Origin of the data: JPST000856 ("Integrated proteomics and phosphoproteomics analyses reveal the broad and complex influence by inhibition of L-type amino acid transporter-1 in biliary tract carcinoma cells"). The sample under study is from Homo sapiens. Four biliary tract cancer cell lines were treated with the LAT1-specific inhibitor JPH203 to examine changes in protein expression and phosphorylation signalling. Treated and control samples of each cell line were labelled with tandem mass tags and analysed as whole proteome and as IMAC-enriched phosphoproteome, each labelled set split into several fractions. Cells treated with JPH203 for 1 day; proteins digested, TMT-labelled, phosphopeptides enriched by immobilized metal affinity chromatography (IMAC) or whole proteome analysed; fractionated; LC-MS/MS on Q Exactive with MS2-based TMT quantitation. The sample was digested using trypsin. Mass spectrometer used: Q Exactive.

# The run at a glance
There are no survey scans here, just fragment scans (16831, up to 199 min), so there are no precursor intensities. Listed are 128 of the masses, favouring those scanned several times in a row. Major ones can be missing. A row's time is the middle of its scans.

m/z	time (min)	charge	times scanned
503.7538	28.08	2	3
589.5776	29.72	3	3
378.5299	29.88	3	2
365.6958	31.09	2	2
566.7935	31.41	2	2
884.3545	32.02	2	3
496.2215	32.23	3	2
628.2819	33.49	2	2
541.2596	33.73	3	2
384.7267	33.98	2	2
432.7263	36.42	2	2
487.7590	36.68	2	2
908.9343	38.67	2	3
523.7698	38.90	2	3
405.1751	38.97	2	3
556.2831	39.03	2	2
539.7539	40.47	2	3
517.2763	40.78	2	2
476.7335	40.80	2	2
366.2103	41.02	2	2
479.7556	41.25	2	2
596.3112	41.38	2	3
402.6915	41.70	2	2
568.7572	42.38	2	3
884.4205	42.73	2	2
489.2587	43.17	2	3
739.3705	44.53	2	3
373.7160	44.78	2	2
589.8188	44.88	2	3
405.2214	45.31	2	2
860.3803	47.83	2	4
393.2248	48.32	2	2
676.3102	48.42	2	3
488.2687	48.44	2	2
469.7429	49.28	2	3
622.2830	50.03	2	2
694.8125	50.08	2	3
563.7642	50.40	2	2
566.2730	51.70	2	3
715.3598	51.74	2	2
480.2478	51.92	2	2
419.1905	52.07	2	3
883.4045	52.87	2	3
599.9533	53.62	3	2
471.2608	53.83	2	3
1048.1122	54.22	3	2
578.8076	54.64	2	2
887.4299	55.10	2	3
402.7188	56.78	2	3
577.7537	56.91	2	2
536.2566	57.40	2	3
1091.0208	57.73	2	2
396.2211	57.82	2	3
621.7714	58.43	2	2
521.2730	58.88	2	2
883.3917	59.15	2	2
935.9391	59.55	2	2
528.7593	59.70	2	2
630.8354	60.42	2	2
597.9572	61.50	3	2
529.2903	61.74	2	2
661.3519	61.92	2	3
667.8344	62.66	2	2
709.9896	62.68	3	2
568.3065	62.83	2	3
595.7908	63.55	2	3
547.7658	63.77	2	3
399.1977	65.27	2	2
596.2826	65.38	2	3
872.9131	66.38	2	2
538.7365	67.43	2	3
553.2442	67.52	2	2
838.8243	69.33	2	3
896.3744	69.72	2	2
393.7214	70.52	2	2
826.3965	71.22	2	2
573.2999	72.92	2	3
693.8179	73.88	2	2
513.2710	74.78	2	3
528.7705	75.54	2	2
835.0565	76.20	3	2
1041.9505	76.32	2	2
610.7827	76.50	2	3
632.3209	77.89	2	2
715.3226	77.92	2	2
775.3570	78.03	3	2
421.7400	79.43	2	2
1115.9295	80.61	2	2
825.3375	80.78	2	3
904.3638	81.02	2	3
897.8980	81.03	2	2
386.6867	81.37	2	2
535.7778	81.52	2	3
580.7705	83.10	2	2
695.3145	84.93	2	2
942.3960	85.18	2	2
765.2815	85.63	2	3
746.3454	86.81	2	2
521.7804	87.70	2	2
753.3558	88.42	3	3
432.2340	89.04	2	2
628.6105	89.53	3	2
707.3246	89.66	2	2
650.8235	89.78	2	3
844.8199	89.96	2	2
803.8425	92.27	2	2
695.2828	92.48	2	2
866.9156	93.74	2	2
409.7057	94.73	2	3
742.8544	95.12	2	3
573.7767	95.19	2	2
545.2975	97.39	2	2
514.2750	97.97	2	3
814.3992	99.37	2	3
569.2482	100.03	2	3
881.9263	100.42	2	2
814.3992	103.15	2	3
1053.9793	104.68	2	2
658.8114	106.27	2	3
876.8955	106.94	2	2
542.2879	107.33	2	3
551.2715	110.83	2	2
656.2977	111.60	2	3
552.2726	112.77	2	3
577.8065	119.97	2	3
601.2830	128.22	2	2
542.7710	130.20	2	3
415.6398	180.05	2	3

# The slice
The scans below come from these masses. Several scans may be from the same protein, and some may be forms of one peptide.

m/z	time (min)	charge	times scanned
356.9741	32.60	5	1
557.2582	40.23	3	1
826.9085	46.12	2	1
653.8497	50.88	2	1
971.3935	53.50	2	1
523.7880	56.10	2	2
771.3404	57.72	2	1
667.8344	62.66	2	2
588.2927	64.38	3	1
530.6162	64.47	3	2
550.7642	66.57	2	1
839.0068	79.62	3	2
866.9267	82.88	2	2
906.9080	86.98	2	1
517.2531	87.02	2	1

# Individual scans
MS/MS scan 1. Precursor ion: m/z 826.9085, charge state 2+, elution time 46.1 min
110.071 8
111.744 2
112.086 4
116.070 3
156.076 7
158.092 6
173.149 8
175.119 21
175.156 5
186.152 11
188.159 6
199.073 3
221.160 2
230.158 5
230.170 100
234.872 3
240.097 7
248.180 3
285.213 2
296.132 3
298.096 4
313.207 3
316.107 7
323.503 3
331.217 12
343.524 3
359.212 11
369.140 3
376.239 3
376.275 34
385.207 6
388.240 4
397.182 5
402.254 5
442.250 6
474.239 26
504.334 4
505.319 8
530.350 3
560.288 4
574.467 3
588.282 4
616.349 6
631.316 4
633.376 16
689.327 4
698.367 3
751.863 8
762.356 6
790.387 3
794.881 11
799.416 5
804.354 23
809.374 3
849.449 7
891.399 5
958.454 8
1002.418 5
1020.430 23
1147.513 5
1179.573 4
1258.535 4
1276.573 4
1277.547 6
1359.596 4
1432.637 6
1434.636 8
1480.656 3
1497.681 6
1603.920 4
Leading candidate: (+229.16)-EDNTDTDQEK(+229.16)
Confidence: 99%
From: Kinesin-like protein KIF21A (KIF21A, Q7Z4S6)
Labelled peaks: 376.275 (y(1)), 505.319 (y(2)), 633.376 (y(3)), 849.449 (y(5)), 1179.573 (y(8)), 359.212 (b(1)), 474.239 (b(2)), 588.282 (b(3)), 689.327 (b(4)), 804.354 (b(5)), 1020.430 (b(7)), 616.349 (y(3)-NH3), 1276.573 (y(9)-H2O), 1002.418 (b(7)-H2O), 331.217 (a(1)), 560.288 (a(3)), 230.170 (whole tag)

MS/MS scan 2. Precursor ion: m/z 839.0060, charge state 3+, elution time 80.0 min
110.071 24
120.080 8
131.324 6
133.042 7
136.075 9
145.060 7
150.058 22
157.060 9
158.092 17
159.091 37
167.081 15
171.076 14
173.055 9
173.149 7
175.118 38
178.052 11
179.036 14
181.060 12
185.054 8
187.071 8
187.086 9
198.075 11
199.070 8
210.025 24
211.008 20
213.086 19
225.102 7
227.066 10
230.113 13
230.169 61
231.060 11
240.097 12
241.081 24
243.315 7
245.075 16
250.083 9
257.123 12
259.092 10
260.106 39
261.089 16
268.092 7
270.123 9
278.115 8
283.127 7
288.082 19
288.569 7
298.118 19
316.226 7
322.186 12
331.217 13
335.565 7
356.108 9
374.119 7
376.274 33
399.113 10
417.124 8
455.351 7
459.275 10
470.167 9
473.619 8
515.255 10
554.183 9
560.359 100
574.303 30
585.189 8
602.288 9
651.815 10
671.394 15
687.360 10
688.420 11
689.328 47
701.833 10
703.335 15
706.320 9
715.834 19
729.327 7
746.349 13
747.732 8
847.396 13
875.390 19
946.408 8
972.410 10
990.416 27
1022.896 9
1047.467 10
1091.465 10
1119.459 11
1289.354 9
Leading candidate: (+229.16)-TQDDGEDENN(+0.98)TWN(+0.98)GNSTQQM
Confidence: 20%
Competing matches: (+229.16)-TQDDGEDENNTWN(+0.98)GN(+0.98)STQQM, probability 20%; (+229.16)-TQDDGEDEN(+0.98)NTWN(+0.98)GNSTQQM, probability 20%; (+229.16)-TQDDGEDENNTWN(+0.98)GNSTQ(+0.98)QM, probability 15%; other, probability 25%
From: UBX domain-containing protein 4 (UBXN4, Q92575), if the peptide is right
Labelled peaks, assuming the first: 150.058 (y(1)), 278.115 (y(2)), 331.217 (b(1)), 459.275 (b(2)), 574.303 (b(3)), 689.328 (b(4)), 746.349 (b(5)), 875.390 (b(6)), 990.416 (b(7)), 1119.459 (b(8)), 260.106 (y(2)-H2O), 261.089 (y(2)-NH3), 729.327 (b(5)-NH3), 972.410 (b(7)-H2O), 847.396 (a(6)), 1091.465 (a(8)), 288.082 (DDG internal), 356.108 (EDE-H2O internal), 374.119 (EDE internal), 417.124 (DDGE internal), 159.091 (imm W), 230.169 (whole tag)

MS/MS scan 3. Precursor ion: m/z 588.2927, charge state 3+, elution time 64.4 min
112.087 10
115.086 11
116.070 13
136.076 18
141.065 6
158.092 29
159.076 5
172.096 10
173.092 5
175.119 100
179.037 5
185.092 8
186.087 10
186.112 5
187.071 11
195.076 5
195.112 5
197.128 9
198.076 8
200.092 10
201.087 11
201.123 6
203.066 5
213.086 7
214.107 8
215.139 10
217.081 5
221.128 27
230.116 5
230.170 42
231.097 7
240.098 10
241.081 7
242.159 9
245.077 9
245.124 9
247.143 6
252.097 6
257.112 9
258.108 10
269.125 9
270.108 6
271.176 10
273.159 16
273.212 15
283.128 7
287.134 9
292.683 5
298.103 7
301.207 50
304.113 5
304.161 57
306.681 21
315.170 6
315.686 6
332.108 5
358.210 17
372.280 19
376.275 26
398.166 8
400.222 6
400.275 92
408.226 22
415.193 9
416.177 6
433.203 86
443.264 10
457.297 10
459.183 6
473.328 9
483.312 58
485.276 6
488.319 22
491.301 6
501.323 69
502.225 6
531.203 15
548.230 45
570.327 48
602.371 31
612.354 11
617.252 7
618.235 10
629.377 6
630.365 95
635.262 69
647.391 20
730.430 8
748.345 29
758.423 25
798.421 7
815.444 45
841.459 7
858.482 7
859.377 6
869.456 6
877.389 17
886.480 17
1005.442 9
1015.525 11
Leading candidate: (+229.16)-AVTEQGAELSN(+0.98)EER
Confidence: 99%
From: 14-3-3 protein theta (YWHAQ, P27348)
Labelled peaks: 175.119 (y(1)), 304.161 (y(2)), 433.203 (y(3)), 548.230 (y(4)), 635.262 (y(5)), 748.345 (y(6)), 877.389 (y(7)), 1005.442 (y(9)), 301.207 (b(1)), 400.275 (b(2)), 501.323 (b(3)), 630.365 (b(4)), 758.423 (b(5)), 815.444 (b(6)), 886.480 (b(7)), 1015.525 (b(8)), 158.092 (y(1)-NH3), 287.134 (y(2)-NH3), 415.193 (y(3)-H2O), 416.177 (y(3)-NH3), 531.203 (y(4)-NH3), 617.252 (y(5)-H2O), 618.235 (y(5)-NH3), 859.377 (y(7)-H2O), 483.312 (b(3)-H2O), 612.354 (b(4)-H2O), 798.421 (b(6)-NH3), 869.456 (b(7)-NH3), 273.212 (a(1)), 372.280 (a(2)), 473.328 (a(3)), 602.371 (a(4)), 730.430 (a(5)), 858.482 (a(7)), 173.092 (AE-CO internal), 186.087 (QG internal), 201.087 (AE internal), 201.123 (VT internal), 203.066 (SN(+0.98) internal), 213.086 (TE-H2O internal), 217.081 (N(+0.98)E-CO internal), 231.097 (TE internal), 240.098 (EQ-H2O internal), 245.077 (N(+0.98)E internal), 258.108 (EQ internal), 332.108 (SN(+0.98)E internal), 112.087 (imm R-NH3), 230.170 (whole tag)

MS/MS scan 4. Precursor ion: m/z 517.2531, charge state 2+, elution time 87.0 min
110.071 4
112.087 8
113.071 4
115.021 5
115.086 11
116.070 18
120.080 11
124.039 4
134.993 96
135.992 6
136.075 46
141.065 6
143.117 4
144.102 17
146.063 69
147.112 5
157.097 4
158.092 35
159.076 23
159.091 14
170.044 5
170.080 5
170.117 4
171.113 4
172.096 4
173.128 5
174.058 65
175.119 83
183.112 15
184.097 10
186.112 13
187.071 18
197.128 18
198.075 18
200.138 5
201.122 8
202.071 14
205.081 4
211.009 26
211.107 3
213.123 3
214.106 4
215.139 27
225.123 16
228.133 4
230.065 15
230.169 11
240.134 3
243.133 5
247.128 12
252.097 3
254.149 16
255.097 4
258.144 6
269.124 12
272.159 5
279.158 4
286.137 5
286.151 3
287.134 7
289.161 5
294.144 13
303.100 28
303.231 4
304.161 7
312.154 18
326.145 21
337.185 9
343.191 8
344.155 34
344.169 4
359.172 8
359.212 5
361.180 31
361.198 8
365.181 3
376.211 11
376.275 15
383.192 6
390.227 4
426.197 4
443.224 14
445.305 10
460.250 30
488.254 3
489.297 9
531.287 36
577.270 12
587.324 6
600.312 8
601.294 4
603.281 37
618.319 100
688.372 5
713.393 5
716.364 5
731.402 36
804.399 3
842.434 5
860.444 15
Leading candidate: (+42.01)-MELSAVGER
Confidence: 99%
From: Chromobox protein homolog 8 (CBX8, Q9HC52) (or a close relative)
Labelled peaks: 175.119 (y(1)), 304.161 (y(2)), 361.180 (y(3)), 460.250 (y(4)), 531.287 (y(5)), 618.319 (y(6)), 731.402 (y(7)), 860.444 (y(8)), 174.058 (b(1)), 303.100 (b(2)), 158.092 (y(1)-NH3), 286.151 (y(2)-H2O), 287.134 (y(2)-NH3), 344.155 (y(3)-NH3), 443.224 (y(4)-NH3), 600.312 (y(6)-H2O), 601.294 (y(6)-NH3), 713.393 (y(7)-H2O), 842.434 (y(8)-H2O), 146.063 (a(1)), 141.065 (SA-H2O internal), 143.117 (AV-CO internal), 157.097 (VG internal), 159.076 (SA internal), 171.113 (AV internal), 173.128 (LS-CO internal), 183.112 (LS-H2O internal), 187.071 (GE internal), 201.122 (LS internal), 215.139 (EL-CO internal), 225.123 (EL-H2O internal), 228.133 (AVG internal), 240.134 (SAV-H2O internal), 243.133 (EL internal), 254.149 (LSA-H2O internal), 258.144 (SAV internal), 272.159 (LSA internal), 286.137 (VGE internal), 112.087 (imm R-NH3)

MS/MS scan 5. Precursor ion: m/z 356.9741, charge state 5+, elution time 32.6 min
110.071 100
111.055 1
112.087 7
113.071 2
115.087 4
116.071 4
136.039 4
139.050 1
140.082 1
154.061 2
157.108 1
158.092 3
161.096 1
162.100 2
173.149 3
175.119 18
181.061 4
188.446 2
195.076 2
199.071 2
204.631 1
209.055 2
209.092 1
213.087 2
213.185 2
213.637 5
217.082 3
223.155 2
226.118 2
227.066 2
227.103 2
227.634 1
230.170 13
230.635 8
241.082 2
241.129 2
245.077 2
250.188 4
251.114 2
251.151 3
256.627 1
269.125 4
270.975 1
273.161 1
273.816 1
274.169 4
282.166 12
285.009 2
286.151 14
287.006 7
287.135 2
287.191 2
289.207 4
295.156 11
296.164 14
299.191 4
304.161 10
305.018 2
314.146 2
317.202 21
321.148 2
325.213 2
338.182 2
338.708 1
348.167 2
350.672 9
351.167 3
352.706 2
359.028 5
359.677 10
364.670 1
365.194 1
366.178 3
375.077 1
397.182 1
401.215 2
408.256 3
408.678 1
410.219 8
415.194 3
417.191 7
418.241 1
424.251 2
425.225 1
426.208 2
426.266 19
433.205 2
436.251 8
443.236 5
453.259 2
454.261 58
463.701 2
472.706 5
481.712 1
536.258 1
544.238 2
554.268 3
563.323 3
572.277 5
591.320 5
Leading candidate: (+229.16)-SHHLDEDEERER
Confidence: 99%
From: BTB/POZ domain-containing adapter for CUL3-mediated RhoA degradation protein 3 (KCTD10, Q9H3F6)
Labelled peaks: 175.119 (y(1)), 304.161 (y(2)), 230.635 (y(3)^2), 295.156 (y(4)^2), 359.677 (y(5)^2), 417.191 (y(6)^2), 481.712 (y(7)^2), 317.202 (b(1)), 454.261 (b(2)), 227.634 (b(2)^2), 591.320 (b(3)), 296.164 (b(3)^2), 352.706 (b(4)^2), 410.219 (b(5)^2), 273.816 (b(5)^3), 157.108 (y(1)-H2O), 158.092 (y(1)-NH3), 286.151 (y(2)-H2O), 287.135 (y(2)-NH3), 443.236 (y(3)-NH3), 572.277 (y(4)-NH3), 350.672 (y(5)-H2O^2), 351.167 (y(5)-NH3^2), 408.678 (y(6)-NH3^2), 472.706 (y(7)-H2O^2), 436.251 (b(2)-H2O), 401.215 (b(5)-H2O^2), 289.207 (a(1)), 426.266 (a(2)), 563.323 (a(3)), 217.082 (DE-CO internal), 223.155 (HL-CO internal), 227.066 (DE-H2O internal), 245.077 (DE internal), 251.151 (HL internal), 366.178 (HLD internal), 397.182 (EER-H2O internal), 415.194 (EER internal), 544.238 (EERE internal), 110.071 (imm H), 112.087 (imm R-NH3), 230.170 (whole tag)

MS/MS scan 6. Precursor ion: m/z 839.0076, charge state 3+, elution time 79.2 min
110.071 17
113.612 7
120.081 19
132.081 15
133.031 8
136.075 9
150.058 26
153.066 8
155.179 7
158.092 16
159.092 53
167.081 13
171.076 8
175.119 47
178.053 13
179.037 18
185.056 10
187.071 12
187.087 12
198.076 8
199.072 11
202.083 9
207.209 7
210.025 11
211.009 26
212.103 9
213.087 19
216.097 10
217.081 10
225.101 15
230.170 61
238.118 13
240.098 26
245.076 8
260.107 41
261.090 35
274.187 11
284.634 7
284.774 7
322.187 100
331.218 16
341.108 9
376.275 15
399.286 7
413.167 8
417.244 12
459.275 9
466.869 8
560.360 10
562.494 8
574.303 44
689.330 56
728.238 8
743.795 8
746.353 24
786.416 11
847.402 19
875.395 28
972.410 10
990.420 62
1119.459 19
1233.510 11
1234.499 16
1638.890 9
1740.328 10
Leading candidate: (+229.16)-TQDDGEDEN(+0.98)NTWN(+0.98)GNSTQQM
Confidence: 20%
Competing matches: (+229.16)-TQDDGEDENNTWN(+0.98)GN(+0.98)STQQM, probability 20%; (+229.16)-TQDDGEDENNTWN(+0.98)GNSTQ(+0.98)QM, probability 15%; (+229.16)-TQDDGEDENN(+0.98)TWN(+0.98)GNSTQQM, probability 15%; other, probability 30%
From: UBX domain-containing protein 4 (UBXN4, Q92575), if the peptide is right
Labelled peaks, assuming the first: 150.058 (y(1)), 331.218 (b(1)), 459.275 (b(2)), 574.303 (b(3)), 689.330 (b(4)), 746.353 (b(5)), 875.395 (b(6)), 990.420 (b(7)), 1119.459 (b(8)), 1234.499 (b(9)), 260.107 (y(2)-H2O), 261.090 (y(2)-NH3), 972.410 (b(7)-H2O), 847.402 (a(6)), 159.092 (imm W), 230.170 (whole tag)

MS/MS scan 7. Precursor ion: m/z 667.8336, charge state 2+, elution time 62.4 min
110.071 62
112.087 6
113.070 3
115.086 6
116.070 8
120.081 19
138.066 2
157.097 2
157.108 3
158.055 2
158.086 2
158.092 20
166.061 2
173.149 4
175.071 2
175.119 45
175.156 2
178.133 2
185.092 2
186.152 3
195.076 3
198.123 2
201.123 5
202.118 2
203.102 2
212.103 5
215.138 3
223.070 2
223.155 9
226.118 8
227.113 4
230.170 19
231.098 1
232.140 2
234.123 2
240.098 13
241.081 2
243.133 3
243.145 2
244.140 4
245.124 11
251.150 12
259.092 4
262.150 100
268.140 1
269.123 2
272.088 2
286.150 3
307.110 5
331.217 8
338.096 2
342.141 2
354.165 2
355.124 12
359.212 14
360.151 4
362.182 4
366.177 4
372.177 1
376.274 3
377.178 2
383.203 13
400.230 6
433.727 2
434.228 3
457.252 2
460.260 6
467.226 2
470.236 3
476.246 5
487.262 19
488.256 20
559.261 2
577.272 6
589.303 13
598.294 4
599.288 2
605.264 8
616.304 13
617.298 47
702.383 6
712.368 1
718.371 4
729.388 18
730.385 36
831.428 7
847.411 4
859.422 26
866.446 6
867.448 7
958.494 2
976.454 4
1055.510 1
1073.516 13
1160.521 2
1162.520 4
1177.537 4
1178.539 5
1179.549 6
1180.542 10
Leading candidate: (+229.16)-EEEIEVDSR
Confidence: 99%
From: Nucleolar and coiled-body phosphoprotein 1 (NOLC1, Q14978)
Labelled peaks: 175.119 (y(1)), 262.150 (y(2)), 377.178 (y(3)), 476.246 (y(4)), 718.371 (y(6)), 847.411 (y(7)), 976.454 (y(8)), 359.212 (b(1)), 488.256 (b(2)), 617.298 (b(3)), 730.385 (b(4)), 859.422 (b(5)), 958.494 (b(6)), 1073.516 (b(7)), 157.108 (y(1)-H2O), 158.092 (y(1)-NH3), 244.140 (y(2)-H2O), 245.124 (y(2)-NH3), 360.151 (y(3)-NH3), 599.288 (b(3)-H2O), 712.368 (b(4)-H2O), 1055.510 (b(7)-H2O), 331.217 (a(1)), 460.260 (a(2)), 589.303 (a(3)), 702.383 (a(4)), 831.428 (a(5)), 215.138 (EI-CO internal), 231.098 (EE-CO internal), 241.081 (EE-H2O internal), 243.133 (EI internal), 259.092 (EE internal), 354.165 (EEI-H2O internal), 372.177 (EEI internal), 112.087 (imm R-NH3), 230.170 (whole tag)

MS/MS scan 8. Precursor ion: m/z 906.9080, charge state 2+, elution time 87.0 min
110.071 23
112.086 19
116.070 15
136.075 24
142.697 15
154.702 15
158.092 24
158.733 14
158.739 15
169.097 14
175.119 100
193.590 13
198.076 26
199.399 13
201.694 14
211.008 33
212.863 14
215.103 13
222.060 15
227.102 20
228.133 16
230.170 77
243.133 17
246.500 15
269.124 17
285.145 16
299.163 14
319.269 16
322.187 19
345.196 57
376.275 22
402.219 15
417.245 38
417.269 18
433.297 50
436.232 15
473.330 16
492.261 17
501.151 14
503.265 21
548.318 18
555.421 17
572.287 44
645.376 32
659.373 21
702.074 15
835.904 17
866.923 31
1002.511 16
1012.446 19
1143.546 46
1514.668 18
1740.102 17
Leading candidate: (+229.16)-DGTS(+79.97)PEEEIEIER
Confidence: 99%
From: ESF1 homolog (ESF1, Q9H501)
Labelled peaks: 175.119 (y(1)), 417.245 (y(3)), 659.373 (y(5)), 1143.546 (y(9)), 345.196 (b(1)), 402.219 (b(2)), 503.265 (b(3)), 158.092 (y(1)-NH3), 112.086 (imm R-NH3), 230.170 (whole tag)

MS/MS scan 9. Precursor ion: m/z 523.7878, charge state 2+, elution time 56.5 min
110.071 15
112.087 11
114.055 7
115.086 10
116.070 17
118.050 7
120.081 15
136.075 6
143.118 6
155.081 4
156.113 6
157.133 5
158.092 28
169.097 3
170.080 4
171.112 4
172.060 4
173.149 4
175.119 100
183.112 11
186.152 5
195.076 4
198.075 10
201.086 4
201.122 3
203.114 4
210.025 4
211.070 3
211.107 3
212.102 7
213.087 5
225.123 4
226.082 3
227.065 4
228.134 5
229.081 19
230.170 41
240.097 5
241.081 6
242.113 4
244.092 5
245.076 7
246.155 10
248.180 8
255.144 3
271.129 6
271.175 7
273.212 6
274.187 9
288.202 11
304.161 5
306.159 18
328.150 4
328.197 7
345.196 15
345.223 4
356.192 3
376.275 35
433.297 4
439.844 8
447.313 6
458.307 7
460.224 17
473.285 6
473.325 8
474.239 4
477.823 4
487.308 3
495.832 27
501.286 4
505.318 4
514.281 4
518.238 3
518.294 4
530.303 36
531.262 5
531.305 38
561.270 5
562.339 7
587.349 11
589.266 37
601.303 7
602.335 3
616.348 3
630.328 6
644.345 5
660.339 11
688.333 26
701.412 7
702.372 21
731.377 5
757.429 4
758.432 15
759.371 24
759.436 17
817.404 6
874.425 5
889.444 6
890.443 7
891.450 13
Leading candidate: (+229.16)-DDEVAIR
Confidence: 98%
From: NFX1-type zinc finger-containing protein 1 (ZNFX1, Q9P2E3)
Labelled peaks: 175.119 (y(1)), 288.202 (y(2)), 458.307 (y(4)), 587.349 (y(5)), 702.372 (y(6)), 345.196 (b(1)), 460.224 (b(2)), 589.266 (b(3)), 688.333 (b(4)), 759.371 (b(5)), 158.092 (y(1)-NH3), 271.175 (y(2)-NH3), 561.270 (a(3)), 660.339 (a(4)), 731.377 (a(5)), 112.087 (imm R-NH3), 230.170 (whole tag)

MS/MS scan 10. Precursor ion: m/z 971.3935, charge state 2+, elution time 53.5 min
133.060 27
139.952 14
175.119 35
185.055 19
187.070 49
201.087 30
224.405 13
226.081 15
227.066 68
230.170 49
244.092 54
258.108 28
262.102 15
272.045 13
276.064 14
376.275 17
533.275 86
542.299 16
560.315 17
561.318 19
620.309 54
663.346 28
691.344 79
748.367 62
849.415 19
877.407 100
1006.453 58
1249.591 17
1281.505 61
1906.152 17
Leading candidate: (+229.16)-TSDSAGEEC(+57.02)DAAEGAEN
Confidence: 99%
From: 14-3-3 protein theta (YWHAQ, P27348)
Labelled peaks: 133.060 (y(1)), 262.102 (y(2)), 533.275 (b(3)), 620.309 (b(4)), 691.344 (b(5)), 748.367 (b(6)), 877.407 (b(7)), 1006.453 (b(8)), 1281.505 (b(10)), 244.092 (y(2)-H2O), 663.346 (a(5)), 849.415 (a(7)), 187.070 (GE internal), 201.087 (AE internal), 258.108 (AGE internal), 276.064 (C(+57.02)D internal), 230.170 (whole tag)

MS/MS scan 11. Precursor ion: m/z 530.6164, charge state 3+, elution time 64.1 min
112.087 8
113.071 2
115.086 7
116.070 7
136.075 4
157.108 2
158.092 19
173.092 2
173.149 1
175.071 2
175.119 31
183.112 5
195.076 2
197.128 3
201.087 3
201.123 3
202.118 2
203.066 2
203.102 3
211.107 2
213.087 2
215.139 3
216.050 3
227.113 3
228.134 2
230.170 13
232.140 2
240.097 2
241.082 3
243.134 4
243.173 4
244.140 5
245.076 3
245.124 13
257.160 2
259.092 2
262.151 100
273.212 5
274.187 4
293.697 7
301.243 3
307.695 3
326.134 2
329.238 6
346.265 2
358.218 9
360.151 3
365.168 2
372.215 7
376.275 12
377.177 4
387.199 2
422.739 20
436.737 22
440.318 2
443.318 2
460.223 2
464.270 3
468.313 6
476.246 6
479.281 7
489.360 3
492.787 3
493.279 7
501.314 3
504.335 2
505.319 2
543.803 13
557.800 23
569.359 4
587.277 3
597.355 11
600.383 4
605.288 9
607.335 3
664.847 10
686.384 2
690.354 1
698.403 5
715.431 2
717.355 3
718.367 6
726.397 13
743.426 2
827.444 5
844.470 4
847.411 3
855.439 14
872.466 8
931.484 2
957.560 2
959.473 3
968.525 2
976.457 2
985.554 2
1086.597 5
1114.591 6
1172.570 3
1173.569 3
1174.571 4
Relative to scan 7, the neutral mass is about 255.17 Da heavier. The peaks in common include that scan's y(1), y(2), y(3), y(4), y(6), y(7) and y(8). Moved by the same mass: scan 7's b(2) to 743.426 (b(4) here), b(3) to 872.466 (b(5) here), b(4) to 985.554 (b(6) here), b(5) to 1114.591 (b(7) here).
Leading candidate: (+229.16)-VREEEIEVDSR
Confidence: 99%
From: Nucleolar and coiled-body phosphoprotein 1 (NOLC1, Q14978)
Labelled peaks: 175.119 (y(1)), 262.151 (y(2)), 377.177 (y(3)), 476.246 (y(4)), 605.288 (y(5)), 718.367 (y(6)), 847.411 (y(7)), 976.457 (y(8)), 329.238 (b(1)), 243.173 (b(2)^2), 307.695 (b(3)^2), 743.426 (b(4)), 372.215 (b(4)^2), 872.466 (b(5)), 436.737 (b(5)^2), 985.554 (b(6)), 493.279 (b(6)^2), 1114.591 (b(7)), 557.800 (b(7)^2), 607.335 (b(8)^2), 664.847 (b(9)^2), 157.108 (y(1)-H2O), 158.092 (y(1)-NH3), 244.140 (y(2)-H2O), 245.124 (y(2)-NH3), 360.151 (y(3)-NH3), 587.277 (y(5)-H2O), 468.313 (b(2)-NH3), 597.355 (b(3)-NH3), 726.397 (b(4)-NH3), 855.439 (b(5)-NH3), 968.525 (b(6)-NH3), 301.243 (a(1)), 715.431 (a(4)), 844.470 (a(5)), 957.560 (a(6)), 1086.597 (a(7)), 175.071 (DS-CO internal), 203.066 (DS internal), 215.139 (EI-CO internal), 241.082 (EE-H2O internal), 243.134 (EI internal), 259.092 (EE internal), 112.087 (imm R-NH3), 230.170 (whole tag)

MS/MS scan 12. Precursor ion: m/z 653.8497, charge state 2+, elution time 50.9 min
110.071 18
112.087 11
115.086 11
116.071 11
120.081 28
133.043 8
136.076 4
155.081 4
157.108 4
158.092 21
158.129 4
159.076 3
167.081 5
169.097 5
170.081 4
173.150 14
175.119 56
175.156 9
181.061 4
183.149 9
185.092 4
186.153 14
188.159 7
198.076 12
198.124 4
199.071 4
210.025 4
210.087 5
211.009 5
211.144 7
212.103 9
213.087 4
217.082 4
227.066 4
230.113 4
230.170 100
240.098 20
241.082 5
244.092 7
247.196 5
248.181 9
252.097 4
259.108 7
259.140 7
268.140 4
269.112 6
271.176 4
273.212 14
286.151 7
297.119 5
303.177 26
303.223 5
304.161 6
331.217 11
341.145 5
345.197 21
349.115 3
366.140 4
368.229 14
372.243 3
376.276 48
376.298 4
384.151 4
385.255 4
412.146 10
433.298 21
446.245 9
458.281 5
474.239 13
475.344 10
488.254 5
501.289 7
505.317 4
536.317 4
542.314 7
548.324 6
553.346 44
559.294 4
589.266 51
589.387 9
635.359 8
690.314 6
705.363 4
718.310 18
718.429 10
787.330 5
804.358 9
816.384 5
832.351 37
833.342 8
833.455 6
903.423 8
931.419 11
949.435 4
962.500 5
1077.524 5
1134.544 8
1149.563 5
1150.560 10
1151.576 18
Leading candidate: (+229.16)-DEDENVK(+229.16)
Confidence: 99%
From: Nucleolar protein 14 (NOP14, P78316)
Labelled peaks: 376.276 (y(1)), 475.344 (y(2)), 589.387 (y(3)), 718.429 (y(4)), 833.455 (y(5)), 962.500 (y(6)), 345.197 (b(1)), 474.239 (b(2)), 589.266 (b(3)), 718.310 (b(4)), 832.351 (b(5)), 931.419 (b(6)), 446.245 (a(2)), 690.314 (a(4)), 804.358 (a(5)), 903.423 (a(6)), 230.170 (whole tag)

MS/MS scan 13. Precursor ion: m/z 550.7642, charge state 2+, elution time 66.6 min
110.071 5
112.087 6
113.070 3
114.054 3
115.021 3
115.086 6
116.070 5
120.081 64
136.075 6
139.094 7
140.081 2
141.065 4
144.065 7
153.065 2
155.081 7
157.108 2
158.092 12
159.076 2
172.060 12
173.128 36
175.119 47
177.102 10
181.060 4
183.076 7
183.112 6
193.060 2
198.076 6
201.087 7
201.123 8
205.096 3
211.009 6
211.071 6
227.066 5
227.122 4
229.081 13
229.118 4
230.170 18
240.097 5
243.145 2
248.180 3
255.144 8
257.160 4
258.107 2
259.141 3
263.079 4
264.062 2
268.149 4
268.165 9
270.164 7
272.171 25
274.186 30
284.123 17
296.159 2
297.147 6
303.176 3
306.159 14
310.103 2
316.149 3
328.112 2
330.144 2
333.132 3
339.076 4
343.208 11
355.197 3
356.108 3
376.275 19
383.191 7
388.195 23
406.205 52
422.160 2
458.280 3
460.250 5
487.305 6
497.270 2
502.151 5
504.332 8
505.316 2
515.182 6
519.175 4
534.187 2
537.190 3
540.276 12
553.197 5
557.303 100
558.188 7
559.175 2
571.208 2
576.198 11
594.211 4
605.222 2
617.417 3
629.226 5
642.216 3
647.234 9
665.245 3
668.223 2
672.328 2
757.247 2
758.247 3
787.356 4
Leading candidate: (+42.01)-ASLDDPGEVR
Confidence: 99%
From: Rabenosyn-5 (RBSN, Q9H1K0)
Labelled peaks: 175.119 (y(1)), 274.186 (y(2)), 460.250 (y(4)), 557.303 (y(5)), 672.328 (y(6)), 787.356 (y(7)), 114.054 (b(1)), 201.087 (b(2)), 157.108 (y(1)-H2O), 158.092 (y(1)-NH3), 257.160 (y(2)-NH3), 540.276 (y(5)-NH3), 183.076 (b(2)-H2O), 296.159 (b(3)-H2O), 284.123 (PGE internal), 316.149 (SLD internal), 328.112 (DDP internal), 383.191 (PGEV internal), 112.087 (imm R-NH3)

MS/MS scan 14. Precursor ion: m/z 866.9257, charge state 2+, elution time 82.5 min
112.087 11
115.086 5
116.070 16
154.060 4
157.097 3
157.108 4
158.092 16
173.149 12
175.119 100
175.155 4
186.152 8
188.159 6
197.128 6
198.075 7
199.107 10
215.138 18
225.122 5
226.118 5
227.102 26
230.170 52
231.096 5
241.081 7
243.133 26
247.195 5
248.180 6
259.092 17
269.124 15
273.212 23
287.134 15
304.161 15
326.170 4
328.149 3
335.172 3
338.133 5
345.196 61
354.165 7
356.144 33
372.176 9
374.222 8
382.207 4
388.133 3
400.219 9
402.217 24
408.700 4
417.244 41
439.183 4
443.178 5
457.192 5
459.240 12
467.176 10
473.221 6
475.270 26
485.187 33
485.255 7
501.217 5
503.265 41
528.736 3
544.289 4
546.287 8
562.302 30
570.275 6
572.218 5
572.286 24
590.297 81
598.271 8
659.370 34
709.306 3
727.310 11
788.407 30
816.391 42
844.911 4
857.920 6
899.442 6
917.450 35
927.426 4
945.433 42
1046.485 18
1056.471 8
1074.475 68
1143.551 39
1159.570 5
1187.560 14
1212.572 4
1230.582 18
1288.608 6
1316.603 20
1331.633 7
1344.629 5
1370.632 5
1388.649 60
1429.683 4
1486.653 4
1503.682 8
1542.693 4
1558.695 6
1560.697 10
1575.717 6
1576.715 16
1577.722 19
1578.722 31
Against scan 8, the neutral mass is about 79.96 Da lighter. The peaks in common include scan 8's b(1), b(2), b(3), y(1), y(3), y(5) and y(9).
Leading candidate: (+229.16)-DGTSPEEEIEIER
Confidence: 99%
From: ESF1 homolog (ESF1, Q9H501)
Labelled peaks: 175.119 (y(1)), 304.161 (y(2)), 417.244 (y(3)), 546.287 (y(4)), 659.370 (y(5)), 788.407 (y(6)), 917.450 (y(7)), 1143.551 (y(9)), 1230.582 (y(10)), 1331.633 (y(11)), 1388.649 (y(12)), 345.196 (b(1)), 402.217 (b(2)), 503.265 (b(3)), 590.297 (b(4)), 816.391 (b(6)), 945.433 (b(7)), 1074.475 (b(8)), 1187.560 (b(9)), 1316.603 (b(10)), 1429.683 (b(11)), 157.108 (y(1)-H2O), 158.092 (y(1)-NH3), 287.134 (y(2)-NH3), 400.219 (y(3)-NH3), 899.442 (y(7)-H2O), 1212.572 (y(10)-H2O), 1370.632 (y(12)-H2O), 485.255 (b(3)-H2O), 927.426 (b(7)-H2O), 1056.471 (b(8)-H2O), 374.222 (a(2)), 475.270 (a(3)), 562.302 (a(4)), 1046.485 (a(8)), 1159.570 (a(9)), 1288.608 (a(10)), 857.920 (parent-H2O^2), 199.107 (PE-CO internal), 215.138 (EI-CO internal), 225.122 (EI-H2O internal), 227.102 (PE internal), 231.096 (EE-CO internal), 241.081 (EE-H2O internal), 243.133 (EI internal), 259.092 (EE internal), 338.133 (PEE-H2O internal), 354.165 (EEI-H2O internal), 356.144 (PEE internal), 372.176 (EEI internal), 388.133 (EEE internal), 443.178 (SPEE internal), 485.187 (PEEE internal), 501.217 (EEEI internal), 598.271 (PEEEI internal), 727.310 (PEEEIE internal), 112.087 (imm R-NH3), 230.170 (whole tag)

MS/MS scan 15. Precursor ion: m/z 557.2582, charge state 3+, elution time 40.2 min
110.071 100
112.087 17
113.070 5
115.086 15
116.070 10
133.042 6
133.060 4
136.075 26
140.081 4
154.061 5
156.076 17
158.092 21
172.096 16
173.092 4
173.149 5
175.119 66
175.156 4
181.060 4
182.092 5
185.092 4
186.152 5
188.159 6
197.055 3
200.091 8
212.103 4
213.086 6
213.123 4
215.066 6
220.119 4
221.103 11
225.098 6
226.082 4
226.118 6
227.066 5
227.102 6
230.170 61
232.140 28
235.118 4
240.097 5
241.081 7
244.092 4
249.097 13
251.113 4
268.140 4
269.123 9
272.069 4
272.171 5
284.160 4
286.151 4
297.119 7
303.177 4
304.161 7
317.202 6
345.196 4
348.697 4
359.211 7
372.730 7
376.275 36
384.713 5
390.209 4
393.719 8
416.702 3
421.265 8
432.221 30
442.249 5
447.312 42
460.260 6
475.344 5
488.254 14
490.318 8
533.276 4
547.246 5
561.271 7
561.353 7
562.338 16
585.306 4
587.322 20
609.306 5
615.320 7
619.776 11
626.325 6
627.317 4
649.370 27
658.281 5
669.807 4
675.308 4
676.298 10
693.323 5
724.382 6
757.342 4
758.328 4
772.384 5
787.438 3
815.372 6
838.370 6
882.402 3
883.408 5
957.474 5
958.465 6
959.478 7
Leading candidate: (+229.16)-SDEDRYQN(+0.98)GAER
Confidence: 98%
From: Pre-mRNA-splicing factor CWC22 homolog (CWC22, Q9HCG8)
Labelled peaks: 175.119 (y(1)), 304.161 (y(2)), 547.246 (y(5)), 675.308 (y(6)), 838.370 (y(7)), 317.202 (b(1)), 561.271 (b(3)), 676.298 (b(4)), 416.702 (b(5)^2), 619.776 (b(8)^2), 158.092 (y(1)-NH3), 286.151 (y(2)-H2O), 658.281 (b(4)-H2O), 815.372 (b(5)-NH3), 533.276 (a(3)), 244.092 (N(+0.98)GA internal), 112.087 (imm R-NH3), 136.075 (imm Y), 230.170 (whole tag)

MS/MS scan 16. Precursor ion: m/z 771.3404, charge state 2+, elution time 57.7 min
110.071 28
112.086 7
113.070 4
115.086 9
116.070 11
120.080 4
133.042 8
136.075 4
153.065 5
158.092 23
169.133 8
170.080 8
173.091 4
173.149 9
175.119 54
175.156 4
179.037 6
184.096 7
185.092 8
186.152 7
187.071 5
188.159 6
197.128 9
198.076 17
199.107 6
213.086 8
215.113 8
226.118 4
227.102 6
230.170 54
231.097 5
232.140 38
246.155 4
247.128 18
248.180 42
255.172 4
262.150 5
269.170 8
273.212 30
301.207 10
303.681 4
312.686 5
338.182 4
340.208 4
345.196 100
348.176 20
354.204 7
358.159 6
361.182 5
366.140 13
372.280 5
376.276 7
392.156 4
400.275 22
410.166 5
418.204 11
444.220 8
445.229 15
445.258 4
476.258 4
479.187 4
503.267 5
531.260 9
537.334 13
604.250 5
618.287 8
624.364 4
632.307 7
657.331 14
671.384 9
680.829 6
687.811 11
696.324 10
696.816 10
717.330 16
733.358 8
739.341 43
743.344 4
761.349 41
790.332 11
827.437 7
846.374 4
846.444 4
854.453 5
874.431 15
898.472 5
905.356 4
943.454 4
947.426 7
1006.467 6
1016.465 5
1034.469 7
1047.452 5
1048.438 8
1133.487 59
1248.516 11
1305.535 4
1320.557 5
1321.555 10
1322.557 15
Leading candidate: (+229.16)-N(+0.98)GETELC(+57.02)M(+15.99)EGR
Confidence: 99%
From: Activator of 90 kDa heat shock protein ATPase homolog 1 (AHSA1, O95433)
Labelled peaks: 175.119 (y(1)), 232.140 (y(2)), 361.182 (y(3)), 345.196 (b(1)), 531.260 (b(3)), 632.307 (b(4)), 761.349 (b(5)), 874.431 (b(6)), 1034.469 (b(7)), 158.092 (y(1)-NH3), 215.113 (y(2)-NH3), 444.220 (y(4)-CH4SO), 604.250 (y(5)-CH4SO), 717.330 (y(6)-CH4SO), 846.374 (y(7)-CH4SO), 947.426 (y(8)-CH4SO), 1133.487 (y(10)-CH4SO), 743.344 (b(5)-H2O), 503.267 (a(3)), 733.358 (a(5)), 846.444 (a(6)), 1006.467 (a(7)), 739.341 (parent-CH4SO^2), 112.086 (imm R-NH3), 133.042 (imm C(cam)), 230.170 (whole tag)

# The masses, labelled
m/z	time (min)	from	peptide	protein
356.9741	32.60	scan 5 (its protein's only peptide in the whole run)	(+229.16)-SHHLDEDEERER	KCTD10 (rests on one peptide)
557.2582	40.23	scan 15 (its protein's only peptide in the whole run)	(+229.16)-SDEDRYQN(+0.98)GAER	CWC22 (rests on one peptide)
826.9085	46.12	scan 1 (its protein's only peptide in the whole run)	(+229.16)-EDNTDTDQEK(+229.16)	KIF21A (rests on one peptide)
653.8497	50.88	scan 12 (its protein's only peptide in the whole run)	(+229.16)-DEDENVK(+229.16)	NOP14 (rests on one peptide)
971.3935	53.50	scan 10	(+229.16)-TSDSAGEEC(+57.02)DAAEGAEN	YWHAQ
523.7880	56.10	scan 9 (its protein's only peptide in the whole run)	(+229.16)-DDEVAIR	ZNFX1 (rests on one peptide)
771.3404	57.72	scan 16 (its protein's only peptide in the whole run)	(+229.16)-N(+0.98)GETELC(+57.02)M(+15.99)EGR	AHSA1 (rests on one peptide)
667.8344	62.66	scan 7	(+229.16)-EEEIEVDSR	NOLC1
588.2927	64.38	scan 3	(+229.16)-AVTEQGAELSN(+0.98)EER	YWHAQ
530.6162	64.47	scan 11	(+229.16)-VREEEIEVDSR	NOLC1
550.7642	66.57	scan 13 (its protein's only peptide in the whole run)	(+42.01)-ASLDDPGEVR	RBSN (rests on one peptide)
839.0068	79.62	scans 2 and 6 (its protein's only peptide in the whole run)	(+229.16)-TQDDGEDEN(+0.98)NTWN(+0.98)GNSTQQM (only a guess)	UBXN4, if the peptide is right (rests on one peptide)
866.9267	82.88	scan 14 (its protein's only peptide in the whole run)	(+229.16)-DGTSPEEEIEIER	ESF1 (rests on one peptide)
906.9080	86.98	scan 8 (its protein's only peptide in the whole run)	(+229.16)-DGTS(+79.97)PEEEIEIER	ESF1 (rests on one peptide)
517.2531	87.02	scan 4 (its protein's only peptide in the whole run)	(+42.01)-MELSAVGER	CBX8 (or a close relative) (rests on one peptide)

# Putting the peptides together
- Scans 3 and 10: 2 peptides of 14-3-3 protein theta (YWHAQ, P27348). These scans cover residues 28-41 and 229-245 of its 245 residues.
- Scans 7 and 11: 2 peptides of Nucleolar and coiled-body phosphoprotein 1 (NOLC1, Q14978). These scans cover residues 628-638 of its 699 residues.